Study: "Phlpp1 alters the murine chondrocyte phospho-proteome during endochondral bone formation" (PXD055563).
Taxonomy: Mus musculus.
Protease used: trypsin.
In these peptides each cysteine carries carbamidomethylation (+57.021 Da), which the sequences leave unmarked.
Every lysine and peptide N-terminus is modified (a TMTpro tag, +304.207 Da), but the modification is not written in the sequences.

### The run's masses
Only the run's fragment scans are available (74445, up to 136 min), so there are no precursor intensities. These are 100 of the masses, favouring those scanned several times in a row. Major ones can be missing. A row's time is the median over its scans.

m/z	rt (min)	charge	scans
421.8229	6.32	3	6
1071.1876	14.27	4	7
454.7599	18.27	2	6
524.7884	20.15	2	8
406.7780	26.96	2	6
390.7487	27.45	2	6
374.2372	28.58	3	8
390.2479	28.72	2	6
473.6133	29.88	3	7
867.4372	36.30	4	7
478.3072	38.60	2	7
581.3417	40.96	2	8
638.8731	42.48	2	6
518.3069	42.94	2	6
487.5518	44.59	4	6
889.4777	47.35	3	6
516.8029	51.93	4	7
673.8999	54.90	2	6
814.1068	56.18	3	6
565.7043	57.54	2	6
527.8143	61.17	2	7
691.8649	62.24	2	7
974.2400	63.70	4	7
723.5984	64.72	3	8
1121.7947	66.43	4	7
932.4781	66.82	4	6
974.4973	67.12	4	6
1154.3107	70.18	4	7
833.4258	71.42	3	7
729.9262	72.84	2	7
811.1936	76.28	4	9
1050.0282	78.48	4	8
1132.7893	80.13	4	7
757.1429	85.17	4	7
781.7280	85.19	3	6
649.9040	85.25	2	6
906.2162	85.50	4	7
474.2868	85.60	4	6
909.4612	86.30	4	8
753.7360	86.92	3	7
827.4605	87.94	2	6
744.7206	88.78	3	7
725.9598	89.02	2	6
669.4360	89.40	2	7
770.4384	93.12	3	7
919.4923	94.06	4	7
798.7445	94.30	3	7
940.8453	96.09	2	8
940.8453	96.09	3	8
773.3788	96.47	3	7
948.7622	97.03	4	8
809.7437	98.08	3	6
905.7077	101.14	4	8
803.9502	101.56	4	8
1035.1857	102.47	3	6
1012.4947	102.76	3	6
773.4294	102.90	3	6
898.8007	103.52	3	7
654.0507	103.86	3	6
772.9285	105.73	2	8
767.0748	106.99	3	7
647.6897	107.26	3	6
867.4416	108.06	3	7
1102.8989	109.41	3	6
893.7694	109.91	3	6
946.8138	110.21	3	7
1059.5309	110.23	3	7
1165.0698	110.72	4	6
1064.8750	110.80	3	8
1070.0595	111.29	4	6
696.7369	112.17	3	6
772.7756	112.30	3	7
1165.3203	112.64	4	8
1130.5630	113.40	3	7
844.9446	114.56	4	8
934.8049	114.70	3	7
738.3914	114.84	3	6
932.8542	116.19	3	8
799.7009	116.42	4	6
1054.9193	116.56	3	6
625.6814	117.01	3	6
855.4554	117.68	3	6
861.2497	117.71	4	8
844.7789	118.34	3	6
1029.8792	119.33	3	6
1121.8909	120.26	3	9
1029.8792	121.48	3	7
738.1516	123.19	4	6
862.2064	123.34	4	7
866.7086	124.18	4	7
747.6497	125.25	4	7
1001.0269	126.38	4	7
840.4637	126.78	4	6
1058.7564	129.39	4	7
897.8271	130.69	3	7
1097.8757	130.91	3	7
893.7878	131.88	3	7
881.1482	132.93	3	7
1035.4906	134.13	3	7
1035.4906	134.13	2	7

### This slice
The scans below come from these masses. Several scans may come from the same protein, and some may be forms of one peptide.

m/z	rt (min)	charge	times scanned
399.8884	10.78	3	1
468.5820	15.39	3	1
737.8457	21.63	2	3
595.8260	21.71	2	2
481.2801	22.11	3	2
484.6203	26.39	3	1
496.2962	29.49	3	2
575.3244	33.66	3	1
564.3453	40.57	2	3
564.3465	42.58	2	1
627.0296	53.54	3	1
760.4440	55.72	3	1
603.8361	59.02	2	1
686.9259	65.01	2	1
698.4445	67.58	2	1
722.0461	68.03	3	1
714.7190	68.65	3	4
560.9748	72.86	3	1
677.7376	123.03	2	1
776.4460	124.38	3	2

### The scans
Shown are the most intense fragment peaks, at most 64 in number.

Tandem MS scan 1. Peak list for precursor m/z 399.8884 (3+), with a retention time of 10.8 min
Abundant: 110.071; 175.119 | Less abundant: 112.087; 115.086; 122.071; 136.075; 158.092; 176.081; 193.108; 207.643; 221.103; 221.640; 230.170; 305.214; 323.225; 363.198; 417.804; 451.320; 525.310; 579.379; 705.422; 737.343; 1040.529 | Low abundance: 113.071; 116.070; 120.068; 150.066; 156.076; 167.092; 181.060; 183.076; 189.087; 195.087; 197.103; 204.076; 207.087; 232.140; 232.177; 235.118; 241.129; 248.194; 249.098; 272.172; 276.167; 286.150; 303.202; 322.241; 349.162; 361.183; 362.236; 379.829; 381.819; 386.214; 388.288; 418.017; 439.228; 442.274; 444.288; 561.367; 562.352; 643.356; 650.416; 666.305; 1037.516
Peptide call: RASSESTR
Assignment confidence: 90%
Lower-ranked matches: none close
From: Transducin beta-like protein 2 (Tbl2, Q9R099)
What each peak is:
  175.119 y1
  305.214 tag ion
  158.092 y1-17
  737.343 y7
  112.087 imm R-17
  363.198 y3
  666.305 y6
  276.167 y2

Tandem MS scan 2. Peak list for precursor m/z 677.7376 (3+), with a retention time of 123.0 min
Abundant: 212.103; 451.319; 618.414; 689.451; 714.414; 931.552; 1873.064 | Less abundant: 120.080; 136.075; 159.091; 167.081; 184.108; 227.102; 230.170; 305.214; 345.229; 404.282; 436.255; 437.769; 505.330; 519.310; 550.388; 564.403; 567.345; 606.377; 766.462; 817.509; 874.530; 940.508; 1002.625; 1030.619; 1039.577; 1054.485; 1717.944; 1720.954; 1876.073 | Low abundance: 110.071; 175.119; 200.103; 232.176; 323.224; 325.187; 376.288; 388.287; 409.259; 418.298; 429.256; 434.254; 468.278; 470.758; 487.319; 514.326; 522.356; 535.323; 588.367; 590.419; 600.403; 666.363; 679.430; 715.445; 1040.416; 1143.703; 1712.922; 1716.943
Peptide call: YVFPEVLLSEVK
Assignment confidence: 99%
Lower-ranked matches: none close
From: Pantetheinase (Vnn1, Q9Z0K8)
What each peak is:
  451.319 y1
  714.414 b3
  940.508 b5
  305.214 tag ion
  136.075 imm Y
  567.345 b2
  550.388 y2
  120.080 imm F
  766.462 y4
  1039.577 b6
  468.278 b1
  679.430 y3

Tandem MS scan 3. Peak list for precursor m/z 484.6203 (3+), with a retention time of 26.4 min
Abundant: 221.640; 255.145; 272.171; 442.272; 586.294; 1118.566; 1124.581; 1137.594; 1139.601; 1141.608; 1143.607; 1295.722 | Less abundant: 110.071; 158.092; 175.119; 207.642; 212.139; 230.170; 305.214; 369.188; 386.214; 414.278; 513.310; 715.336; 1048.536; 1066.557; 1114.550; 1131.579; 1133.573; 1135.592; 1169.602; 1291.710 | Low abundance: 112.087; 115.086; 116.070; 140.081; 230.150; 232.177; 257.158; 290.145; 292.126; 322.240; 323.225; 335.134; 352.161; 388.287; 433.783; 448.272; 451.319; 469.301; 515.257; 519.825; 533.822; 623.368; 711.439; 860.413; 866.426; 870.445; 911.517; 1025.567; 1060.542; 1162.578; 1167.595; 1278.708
Peptide call: KEAENPR
Assignment confidence: 99%
Lower-ranked matches: none close
From: Splicing factor 3A subunit 1 (Sf3a1, Q8K4Z5)
What each peak is:
  272.171 y2
  255.145 y2-17
  586.294 y5
  175.119 y1
  386.214 y3
  369.188 y3-17
  305.214 tag ion
  715.336 y6
  158.092 y1-17
  533.822 b4^2
  433.783 b2^2
  112.087 imm R-17
  515.257 y4
  469.301 b3^2

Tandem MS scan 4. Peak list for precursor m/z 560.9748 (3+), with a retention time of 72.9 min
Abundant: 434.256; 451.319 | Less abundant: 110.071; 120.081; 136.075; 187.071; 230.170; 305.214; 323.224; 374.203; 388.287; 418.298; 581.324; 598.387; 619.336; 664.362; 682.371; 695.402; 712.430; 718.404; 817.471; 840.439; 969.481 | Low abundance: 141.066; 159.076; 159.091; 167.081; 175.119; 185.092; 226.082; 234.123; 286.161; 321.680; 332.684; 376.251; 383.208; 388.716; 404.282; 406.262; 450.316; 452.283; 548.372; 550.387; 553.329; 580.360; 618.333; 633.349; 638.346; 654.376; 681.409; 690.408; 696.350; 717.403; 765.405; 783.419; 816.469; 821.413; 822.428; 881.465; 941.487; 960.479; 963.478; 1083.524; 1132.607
Peptide call: EFTTGENFK
Assignment confidence: 99%
Lower-ranked matches: none close
From: Sulfhydryl oxidase 2 (Qsox2, Q3TMX7)
What each peak is:
  451.319 y1
  434.256 b1
  120.081 imm F
  581.324 b2
  305.214 tag ion
  598.387 y2
  682.371 b3
  664.362 b3-18
  969.481 b6
  840.439 b5
  712.430 y3
  187.071 internal GE
  695.402 y3-17
  783.419 b4
  159.076 internal TG
  553.329 a2
  406.262 a1
  765.405 b4-18
  141.066 internal TG-18
  941.487 a6
  822.428 b5-18
  881.465 y5-17
  654.376 a3
  1083.524 b7

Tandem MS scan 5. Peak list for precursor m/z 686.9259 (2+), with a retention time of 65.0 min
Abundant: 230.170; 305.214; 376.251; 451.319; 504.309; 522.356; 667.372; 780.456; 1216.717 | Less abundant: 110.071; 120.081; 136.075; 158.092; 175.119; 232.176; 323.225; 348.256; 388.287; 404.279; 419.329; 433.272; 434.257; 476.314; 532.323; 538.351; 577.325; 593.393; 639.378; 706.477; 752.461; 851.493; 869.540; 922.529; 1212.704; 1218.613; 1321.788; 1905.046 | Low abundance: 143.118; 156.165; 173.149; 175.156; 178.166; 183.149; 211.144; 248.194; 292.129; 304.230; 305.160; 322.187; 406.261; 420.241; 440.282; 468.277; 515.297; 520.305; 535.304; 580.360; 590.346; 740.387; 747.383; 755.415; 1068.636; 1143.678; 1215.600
Peptide call: AQYLAAK
Assignment confidence: 99%
Lower-ranked matches: none close
From: CCR4-NOT transcription complex subunit 3 (Cnot3, Q8K0V4)
What each peak is:
  451.319 y1
  305.214 tag ion
  504.309 b2
  667.372 b3
  780.456 b4
  376.251 b1
  522.356 y2
  851.493 b5
  593.393 y3
  639.378 a3
  136.075 imm Y
  348.256 a1
  706.477 y4
  752.461 a4
  922.529 b6
  869.540 y5
  476.314 a2
  292.129 internal QY

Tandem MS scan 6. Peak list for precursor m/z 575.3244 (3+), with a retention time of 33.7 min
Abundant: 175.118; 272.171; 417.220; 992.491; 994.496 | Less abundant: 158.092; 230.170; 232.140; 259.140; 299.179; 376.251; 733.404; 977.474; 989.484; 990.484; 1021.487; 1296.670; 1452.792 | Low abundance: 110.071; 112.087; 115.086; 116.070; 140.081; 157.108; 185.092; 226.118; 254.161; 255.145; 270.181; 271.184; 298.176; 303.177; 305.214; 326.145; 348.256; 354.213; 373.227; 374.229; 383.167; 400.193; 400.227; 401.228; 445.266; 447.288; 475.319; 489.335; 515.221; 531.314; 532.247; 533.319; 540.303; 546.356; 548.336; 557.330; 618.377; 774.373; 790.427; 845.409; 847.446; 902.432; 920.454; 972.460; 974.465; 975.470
Peptide call: AVNSGGDKDPR
Assignment confidence: 99%
Lower-ranked matches: none close
From: G patch domain-containing protein 4 (Gpatch4, Q3TFK5)
What each peak is:
  272.171 y2
  417.220 y9^3
  175.118 y1
  376.251 b1
  158.092 y1-17
  1452.792 b9
  255.145 y2-17
  305.214 tag ion
  348.256 a1
  112.087 imm R-17
  254.161 y2-18
  475.319 b2
  157.108 y1-18

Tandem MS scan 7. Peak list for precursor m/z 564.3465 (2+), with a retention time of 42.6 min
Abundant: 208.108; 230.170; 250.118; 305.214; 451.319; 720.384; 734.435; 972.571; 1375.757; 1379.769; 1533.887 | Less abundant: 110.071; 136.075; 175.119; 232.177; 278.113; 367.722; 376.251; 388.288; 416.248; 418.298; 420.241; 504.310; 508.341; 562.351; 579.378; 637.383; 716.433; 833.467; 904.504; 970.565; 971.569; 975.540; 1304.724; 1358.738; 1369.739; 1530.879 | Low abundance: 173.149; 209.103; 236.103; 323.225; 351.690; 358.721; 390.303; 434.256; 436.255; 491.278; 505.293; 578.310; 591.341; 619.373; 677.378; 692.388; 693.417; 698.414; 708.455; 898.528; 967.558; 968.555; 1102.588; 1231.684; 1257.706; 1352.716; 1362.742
Peptide call: DAVIIHR
Assignment confidence: 80%
Lower-ranked matches: other, 20%
From: DENN domain-containing protein 3 (Dennd3, A2RT67), if the peptide is right
What each peak is:
  305.214 tag ion
  110.071 imm H
  562.351 a3
  175.119 y1
  420.241 b1
  708.455 y6
  491.278 b2
Probable co-eluting peptide: AQSELAAHQK (3+, m/z 564.33): y1 451.319, b2 504.310, y2 579.378, b3 591.341, y3 716.433, b4 720.384, b5 833.467, b6 904.504, b7 975.540

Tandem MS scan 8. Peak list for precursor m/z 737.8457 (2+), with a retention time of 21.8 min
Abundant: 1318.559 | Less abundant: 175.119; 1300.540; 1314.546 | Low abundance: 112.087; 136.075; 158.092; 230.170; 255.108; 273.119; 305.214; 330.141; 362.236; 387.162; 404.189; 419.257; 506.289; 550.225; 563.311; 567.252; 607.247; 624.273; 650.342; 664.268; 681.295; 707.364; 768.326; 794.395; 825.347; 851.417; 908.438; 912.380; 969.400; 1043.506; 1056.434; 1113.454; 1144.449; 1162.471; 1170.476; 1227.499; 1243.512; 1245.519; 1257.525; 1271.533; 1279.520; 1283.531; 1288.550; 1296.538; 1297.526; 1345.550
Peptide call: GGSGSGSGGYGGDR
Assignment confidence: 99%
Lower-ranked matches: none close
From: TAF15 RNA polymerase II, TATA box binding protein (TBP)-associated factor (Taf15, Q8BQ46)
What each peak is:
  175.119 y1
  908.438 b9
  136.075 imm Y
  969.400 y11
  387.162 y4-17
  1113.454 y13
  158.092 y1-17
  404.189 y4
  825.347 y9
  681.295 y7
  305.214 tag ion
  624.273 y6
  330.141 y3-17
  362.236 b1
  794.395 b7
  912.380 y10
  273.119 y2-17
  1056.434 y12
  563.311 b4
  851.417 b8
  567.252 y5
  768.326 y8
  112.087 imm R-17
  506.289 b3
  550.225 y5-17
  664.268 y7-17
  707.364 b6
  650.342 b5
  419.257 b2
  607.247 y6-17

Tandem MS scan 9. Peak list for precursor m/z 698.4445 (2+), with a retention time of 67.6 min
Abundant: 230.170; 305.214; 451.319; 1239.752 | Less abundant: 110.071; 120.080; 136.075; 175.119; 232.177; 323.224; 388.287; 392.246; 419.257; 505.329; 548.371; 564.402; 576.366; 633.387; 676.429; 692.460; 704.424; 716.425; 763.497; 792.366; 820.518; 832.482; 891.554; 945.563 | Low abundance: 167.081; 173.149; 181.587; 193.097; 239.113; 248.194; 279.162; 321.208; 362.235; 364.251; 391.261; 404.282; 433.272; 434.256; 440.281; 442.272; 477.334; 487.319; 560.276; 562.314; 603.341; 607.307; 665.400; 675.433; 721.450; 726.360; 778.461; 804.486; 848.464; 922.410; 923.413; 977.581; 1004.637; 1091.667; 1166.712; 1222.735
Peptide call: SLAGAQLK
Assignment confidence: 99%
Lower-ranked matches: none close
From: Sulfhydryl oxidase 2 (Qsox2, Q3TMX7)
What each peak is:
  451.319 y1
  305.214 tag ion
  392.246 b1
  832.482 b6
  548.371 a3
  576.366 b3
  505.329 b2
  633.387 b4
  704.424 b5
  564.402 y2
  820.518 y5
  692.460 y3
  945.563 b7
  763.497 y4
  676.429 a5
  891.554 y6
  477.334 a2
  675.433 y3-17
  364.251 a1
  1004.637 y7
  804.486 a6
  487.319 b2-18

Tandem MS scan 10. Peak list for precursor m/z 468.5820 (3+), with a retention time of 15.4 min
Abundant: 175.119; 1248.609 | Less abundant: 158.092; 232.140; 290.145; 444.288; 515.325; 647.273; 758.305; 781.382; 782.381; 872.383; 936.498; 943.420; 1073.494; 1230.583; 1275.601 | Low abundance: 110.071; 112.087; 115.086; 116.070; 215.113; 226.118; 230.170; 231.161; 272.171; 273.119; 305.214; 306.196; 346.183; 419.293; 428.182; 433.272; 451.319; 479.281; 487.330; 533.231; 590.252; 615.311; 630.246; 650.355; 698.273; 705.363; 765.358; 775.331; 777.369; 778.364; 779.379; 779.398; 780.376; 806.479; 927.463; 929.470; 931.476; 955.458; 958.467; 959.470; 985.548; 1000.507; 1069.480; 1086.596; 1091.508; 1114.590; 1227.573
Peptide call: RAPQGGGGEDR
Assignment confidence: 99%
Lower-ranked matches: none close
From: Exosome complex component MTR3 (Exosc6, Q8BTW3)
What each peak is:
  175.119 y1
  872.383 y9
  647.273 y7
  290.145 y2
  515.325 b2-17
  943.420 y10
  758.305 y8-17
  158.092 y1-17
  775.331 y8
  1114.590 b9
  985.548 b8
  590.252 y6
  1086.596 a9
  112.087 imm R-17
  273.119 y2-17
  231.161 b1^2
  226.118 internal PQ
  305.214 tag ion
  533.231 y5
  615.311 b10^2
  630.246 y7-17
  428.182 y9-17^2

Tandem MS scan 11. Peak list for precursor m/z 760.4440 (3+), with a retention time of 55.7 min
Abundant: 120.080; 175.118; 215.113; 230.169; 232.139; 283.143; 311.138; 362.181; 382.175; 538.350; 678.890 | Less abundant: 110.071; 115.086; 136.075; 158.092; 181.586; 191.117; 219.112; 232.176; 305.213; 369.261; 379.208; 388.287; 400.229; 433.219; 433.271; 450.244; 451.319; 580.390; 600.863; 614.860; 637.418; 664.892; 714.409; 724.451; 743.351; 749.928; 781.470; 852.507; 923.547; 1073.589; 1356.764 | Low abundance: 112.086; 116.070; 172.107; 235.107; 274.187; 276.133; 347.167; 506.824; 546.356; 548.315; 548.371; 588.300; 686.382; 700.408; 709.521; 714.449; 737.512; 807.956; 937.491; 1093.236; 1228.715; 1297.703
Peptide call: KFQSEQAAGSVSK
Assignment confidence: 99%
Lower-ranked matches: none close
From: Mitochondrial fission 1 protein (Fis1, Q9CQ92)
What each peak is:
  538.350 y2
  120.080 imm F
  678.890 b6^2
  451.319 y1
  305.213 tag ion
  781.470 y5
  714.409 b7^2
  852.507 y6
  923.547 y7
  637.418 y3
  614.860 b5^2
  369.261 b1^2
  749.928 b8^2
  724.451 y4
  1356.764 b6
  506.824 b3^2
  737.512 b1
  1228.715 b5
  709.521 a1

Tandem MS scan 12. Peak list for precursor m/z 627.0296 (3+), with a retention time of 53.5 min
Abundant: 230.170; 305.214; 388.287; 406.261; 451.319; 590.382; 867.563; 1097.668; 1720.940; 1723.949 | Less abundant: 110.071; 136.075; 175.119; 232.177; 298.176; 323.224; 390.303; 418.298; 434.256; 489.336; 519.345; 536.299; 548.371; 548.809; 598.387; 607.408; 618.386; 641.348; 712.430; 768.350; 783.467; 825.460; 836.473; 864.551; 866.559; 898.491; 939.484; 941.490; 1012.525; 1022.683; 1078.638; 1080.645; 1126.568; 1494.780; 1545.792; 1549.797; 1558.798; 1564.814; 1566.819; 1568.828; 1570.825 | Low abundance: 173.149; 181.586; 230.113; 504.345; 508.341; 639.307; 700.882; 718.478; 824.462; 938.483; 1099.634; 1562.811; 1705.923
Peptide call: EKDDANFK
Assignment confidence: 99%
Lower-ranked matches: none close
From: E3 ubiquitin-protein ligase BRE1B (Rnf40, Q3U319) (or a close relative)
What each peak is:
  305.214 tag ion
  451.319 y1
  406.261 a1
  783.467 y4
  866.559 b2
  548.809 b4^2
  434.256 b1
  598.387 y2
  712.430 y3
  641.348 b6^2
  898.491 y5

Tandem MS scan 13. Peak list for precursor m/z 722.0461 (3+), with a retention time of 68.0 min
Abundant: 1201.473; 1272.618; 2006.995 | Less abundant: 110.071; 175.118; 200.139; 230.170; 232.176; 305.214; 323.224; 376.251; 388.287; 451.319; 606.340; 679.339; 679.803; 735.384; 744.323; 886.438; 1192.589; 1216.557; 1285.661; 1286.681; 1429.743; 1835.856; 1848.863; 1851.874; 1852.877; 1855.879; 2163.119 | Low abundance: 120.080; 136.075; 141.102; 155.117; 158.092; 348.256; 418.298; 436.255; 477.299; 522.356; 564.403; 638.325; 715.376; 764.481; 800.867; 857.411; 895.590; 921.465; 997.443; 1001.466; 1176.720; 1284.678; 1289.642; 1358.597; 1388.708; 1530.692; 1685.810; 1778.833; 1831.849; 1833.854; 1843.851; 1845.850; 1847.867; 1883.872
Peptide call: ATEEPSGTGSDELIK with a sodium ion in place of a proton (+21.982 Da); the site is not settled
Assignment confidence: 40%
Lower-ranked matches: other, 60%
From: Caveolae-associated protein 1 (Cavin1, O54724), if the peptide is right
What each peak is:
  451.319 y1
  305.214 tag ion
  735.384 b4
  376.251 b1
  1429.743 y11
  606.340 b3
  348.256 a1
  715.376 y11^2
  1358.597 b11
  564.403 y2
  477.299 b2

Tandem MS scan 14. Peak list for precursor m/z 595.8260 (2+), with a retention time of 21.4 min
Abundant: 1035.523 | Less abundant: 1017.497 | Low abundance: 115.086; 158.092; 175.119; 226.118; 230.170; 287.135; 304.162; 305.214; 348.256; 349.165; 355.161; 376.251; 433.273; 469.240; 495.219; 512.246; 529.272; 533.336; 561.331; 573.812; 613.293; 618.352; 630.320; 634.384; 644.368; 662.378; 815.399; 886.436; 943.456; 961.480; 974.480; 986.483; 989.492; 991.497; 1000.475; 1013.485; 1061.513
Peptide call: AGQTPQER
Assignment confidence: 99%
Lower-ranked matches: none close
From: Fatty acyl-CoA reductase 1 (Far1, Q922J9)
What each peak is:
  175.119 y1
  512.246 y4-17
  529.272 y4
  662.378 b4
  561.331 b3
  815.399 y7
  355.161 internal PQE
  376.251 b1
  634.384 a4
  433.273 b2
  305.214 tag ion
  287.135 y2-17
  158.092 y1-17
  630.320 y5
  613.293 y5-17
  533.336 a3
  348.256 a1
  644.368 b4-18
  304.162 y2

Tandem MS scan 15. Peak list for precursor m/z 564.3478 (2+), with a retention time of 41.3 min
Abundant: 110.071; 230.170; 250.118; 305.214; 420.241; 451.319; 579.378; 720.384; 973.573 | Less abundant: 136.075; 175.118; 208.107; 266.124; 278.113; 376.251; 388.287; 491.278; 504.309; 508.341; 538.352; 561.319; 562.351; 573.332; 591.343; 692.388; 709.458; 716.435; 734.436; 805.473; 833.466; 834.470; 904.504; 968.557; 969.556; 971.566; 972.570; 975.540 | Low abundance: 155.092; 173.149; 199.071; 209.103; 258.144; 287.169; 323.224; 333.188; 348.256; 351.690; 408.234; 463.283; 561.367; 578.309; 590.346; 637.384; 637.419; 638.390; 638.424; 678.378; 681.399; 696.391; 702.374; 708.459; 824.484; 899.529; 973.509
Peptide call: DAVIIHR
Assignment confidence: 90%
Lower-ranked matches: none close
From: DENN domain-containing protein 3 (Dennd3, A2RT67)
What each peak is:
  110.071 imm H
  305.214 tag ion
  420.241 b1
  491.278 b2
  562.351 a3
  538.352 y4
  175.118 y1
  590.346 b3
  463.283 a2
  708.459 y6
  408.234 y3-17
  637.419 y5
Probable co-eluting peptide: AQSELAAHQK (3+, m/z 564.33): y1 451.319, b2 504.309, y2 579.378, b3 591.343, y3 716.435, b4 720.384, b5 833.466, b6 904.504, b7 975.540

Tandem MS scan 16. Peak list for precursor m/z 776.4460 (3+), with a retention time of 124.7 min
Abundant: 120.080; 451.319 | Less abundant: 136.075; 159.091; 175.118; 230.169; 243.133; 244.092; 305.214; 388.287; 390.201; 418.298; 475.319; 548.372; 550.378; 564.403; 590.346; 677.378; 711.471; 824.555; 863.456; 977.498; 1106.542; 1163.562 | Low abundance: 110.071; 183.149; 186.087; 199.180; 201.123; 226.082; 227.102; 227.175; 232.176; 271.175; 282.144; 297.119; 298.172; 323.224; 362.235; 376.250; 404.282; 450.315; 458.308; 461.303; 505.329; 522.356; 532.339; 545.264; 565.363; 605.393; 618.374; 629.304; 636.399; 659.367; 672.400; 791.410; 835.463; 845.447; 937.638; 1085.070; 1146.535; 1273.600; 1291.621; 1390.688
Peptide call: GLDSWNEGQVLLFLK
Assignment confidence: 99%
Lower-ranked matches: none close
From: Sulfhydryl oxidase 2 (Qsox2, Q3TMX7)
What each peak is:
  451.319 y1
  120.080 imm F
  1106.542 b7
  564.403 y2
  677.378 b4
  863.456 b5
  305.214 tag ion
  711.471 y3
  590.346 b3
  977.498 b6
  159.091 imm W
  824.555 y4
  1163.562 b8
  475.319 b2
  244.092 internal NE
  1390.688 b10
  1291.621 b9
  937.638 y5
  1273.600 b9-18
  186.087 internal GQ
  659.367 b4-18
  226.082 internal NE-18
  362.235 b1
  835.463 a5
  1146.535 b8-17
  199.180 internal LL-28
  227.175 internal LL
  845.447 b5-18

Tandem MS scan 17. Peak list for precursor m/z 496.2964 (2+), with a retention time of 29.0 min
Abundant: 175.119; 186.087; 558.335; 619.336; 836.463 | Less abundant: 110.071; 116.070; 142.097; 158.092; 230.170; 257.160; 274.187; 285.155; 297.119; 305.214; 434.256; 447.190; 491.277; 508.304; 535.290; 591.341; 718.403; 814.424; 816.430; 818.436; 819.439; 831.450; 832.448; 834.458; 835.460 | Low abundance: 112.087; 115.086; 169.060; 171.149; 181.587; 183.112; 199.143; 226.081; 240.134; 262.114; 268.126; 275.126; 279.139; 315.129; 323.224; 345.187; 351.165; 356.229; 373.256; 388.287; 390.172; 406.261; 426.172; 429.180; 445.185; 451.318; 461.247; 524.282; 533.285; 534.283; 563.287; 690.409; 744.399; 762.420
Peptide call: no peptide assigned

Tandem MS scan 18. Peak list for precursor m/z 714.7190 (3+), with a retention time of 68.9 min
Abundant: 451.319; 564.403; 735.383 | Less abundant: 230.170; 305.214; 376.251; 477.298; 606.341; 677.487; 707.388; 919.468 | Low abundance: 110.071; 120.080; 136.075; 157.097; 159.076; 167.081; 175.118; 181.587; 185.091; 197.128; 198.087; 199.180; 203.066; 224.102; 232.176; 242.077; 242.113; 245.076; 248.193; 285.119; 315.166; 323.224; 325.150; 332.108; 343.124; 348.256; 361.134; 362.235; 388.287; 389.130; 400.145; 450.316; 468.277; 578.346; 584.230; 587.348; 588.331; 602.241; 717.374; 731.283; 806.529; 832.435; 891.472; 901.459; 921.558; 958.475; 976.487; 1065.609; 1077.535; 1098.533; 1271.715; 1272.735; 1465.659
Peptide call: ATEEPSGTGSDELIK
Assignment confidence: 99%
Lower-ranked matches: none close
From: Caveolae-associated protein 1 (Cavin1, O54724)
What each peak is:
  735.383 b4
  451.319 y1
  564.403 y2
  606.341 b3
  707.388 a4
  376.251 b1
  677.487 y3
  305.214 tag ion
  919.468 b6
  477.298 b2
  976.487 b7
  717.374 b4-18
  806.529 y4
  901.459 b6-18
  245.076 internal DE
  224.102 internal PSG-18
  159.076 internal GT
  185.091 internal PS
  578.346 a3
  348.256 a1
  1077.535 b8
  891.472 a6
  167.081 internal PS-18
  1465.659 b12
  157.097 internal PS-28
  332.108 internal SDE
  832.435 b5
  242.113 internal PSG
  588.331 b3-18
  958.475 b7-18
  361.134 internal TGSD
  1065.609 y7
  921.558 y5
  203.066 internal SD
  389.130 internal GSDE

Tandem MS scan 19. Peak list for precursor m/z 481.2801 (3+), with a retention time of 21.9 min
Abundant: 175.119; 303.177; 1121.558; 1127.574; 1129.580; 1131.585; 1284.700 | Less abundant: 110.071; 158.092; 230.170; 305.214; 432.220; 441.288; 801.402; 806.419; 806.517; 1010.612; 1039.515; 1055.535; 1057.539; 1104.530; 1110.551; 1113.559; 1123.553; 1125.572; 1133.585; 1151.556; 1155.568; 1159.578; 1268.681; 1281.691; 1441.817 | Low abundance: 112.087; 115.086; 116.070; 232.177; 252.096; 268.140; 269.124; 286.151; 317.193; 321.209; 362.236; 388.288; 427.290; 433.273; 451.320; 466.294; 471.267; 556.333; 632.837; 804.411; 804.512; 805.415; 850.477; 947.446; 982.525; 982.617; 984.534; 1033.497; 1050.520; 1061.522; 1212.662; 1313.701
Peptide call: GSKEEQR
Assignment confidence: 99%
Lower-ranked matches: none close
From: Mitochondrial fission 1 protein (Fis1, Q9CQ92)
What each peak is:
  303.177 y2
  175.119 y1
  1441.817 precursor
  432.220 y3
  305.214 tag ion
  1010.612 b4
  158.092 y1-17
  441.288 b3^2
  286.151 y2-17
  362.236 b1
  112.087 imm R-17
  982.617 a4

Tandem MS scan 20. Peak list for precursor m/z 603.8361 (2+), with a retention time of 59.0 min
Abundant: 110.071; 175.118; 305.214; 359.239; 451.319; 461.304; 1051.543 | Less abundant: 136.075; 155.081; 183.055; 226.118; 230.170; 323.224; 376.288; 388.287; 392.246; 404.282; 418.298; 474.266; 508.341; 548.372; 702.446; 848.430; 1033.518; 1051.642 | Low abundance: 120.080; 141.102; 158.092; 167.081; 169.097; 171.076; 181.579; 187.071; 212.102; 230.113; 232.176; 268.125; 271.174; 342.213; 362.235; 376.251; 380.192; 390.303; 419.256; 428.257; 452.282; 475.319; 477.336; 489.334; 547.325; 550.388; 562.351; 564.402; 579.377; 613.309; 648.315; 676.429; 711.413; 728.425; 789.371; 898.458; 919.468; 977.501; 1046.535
Peptide call: IADEDALR
Assignment confidence: 99%
Lower-ranked matches: none close
From: E3 ubiquitin-protein ligase BRE1B (Rnf40, Q3U319)
What each peak is:
  175.118 y1
  359.239 y3
  305.214 tag ion
  848.430 b5
  418.298 b1
  474.266 y4
  271.174 y2-17
  158.092 y1-17
  919.468 b6
  489.334 b2
  390.303 a1
  342.213 y3-17
  789.371 y7

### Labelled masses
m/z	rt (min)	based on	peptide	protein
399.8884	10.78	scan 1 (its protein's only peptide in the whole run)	RASSESTR	Tbl2 (rests on one peptide)
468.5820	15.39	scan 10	RAPQGGGGEDR	Exosc6
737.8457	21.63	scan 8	GGSGSGSGGYGGDR	Taf15
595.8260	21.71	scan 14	AGQTPQER	Far1
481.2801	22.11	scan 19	GSKEEQR	Fis1
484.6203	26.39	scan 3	KEAENPR	Sf3a1
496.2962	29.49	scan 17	no label	-
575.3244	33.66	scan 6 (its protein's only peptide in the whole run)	AVNSGGDKDPR	Gpatch4 (rests on one peptide)
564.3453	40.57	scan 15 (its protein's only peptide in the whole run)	DAVIIHR	Dennd3 (rests on one peptide)
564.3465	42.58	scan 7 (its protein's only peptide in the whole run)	DAVIIHR (uncertain)	Dennd3, if the peptide is right (rests on one peptide)
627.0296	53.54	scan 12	EKDDANFK	Rnf40 (or a close relative)
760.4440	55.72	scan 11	KFQSEQAAGSVSK	Fis1
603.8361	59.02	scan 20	IADEDALR	Rnf40
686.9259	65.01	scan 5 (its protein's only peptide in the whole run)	AQYLAAK	Cnot3 (rests on one peptide)
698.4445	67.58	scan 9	SLAGAQLK	Qsox2
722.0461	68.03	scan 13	ATEEPSGTGSDELIK plus a sodium ion in place of a proton (+21.982 Da), site not determined (only a guess)	Cavin1, if the peptide is right
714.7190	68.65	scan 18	ATEEPSGTGSDELIK	Cavin1
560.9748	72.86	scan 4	EFTTGENFK	Qsox2
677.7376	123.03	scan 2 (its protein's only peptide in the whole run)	YVFPEVLLSEVK	Vnn1 (rests on one peptide)
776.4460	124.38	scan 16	GLDSWNEGQVLLFLK	Qsox2

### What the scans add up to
- Scans 4, 9 and 16: 3 peptides of Sulfhydryl oxidase 2 (Qsox2, Q3TMX7). These scans cover residues 145-153, 338-345 and 539-553 of its 692 residues.
- Scans 11 and 19: 2 peptides of Mitochondrial fission 1 protein (Fis1, Q9CQ92). These scans cover residues 20-32 and 65-71 of its 152 residues.
- Scans 12 and 20: 2 peptides of E3 ubiquitin-protein ligase BRE1B (Rnf40, Q3U319). These scans cover residues 721-728 and 781-788 of its 1001 residues. 1 of the peptides could also come from a close relative.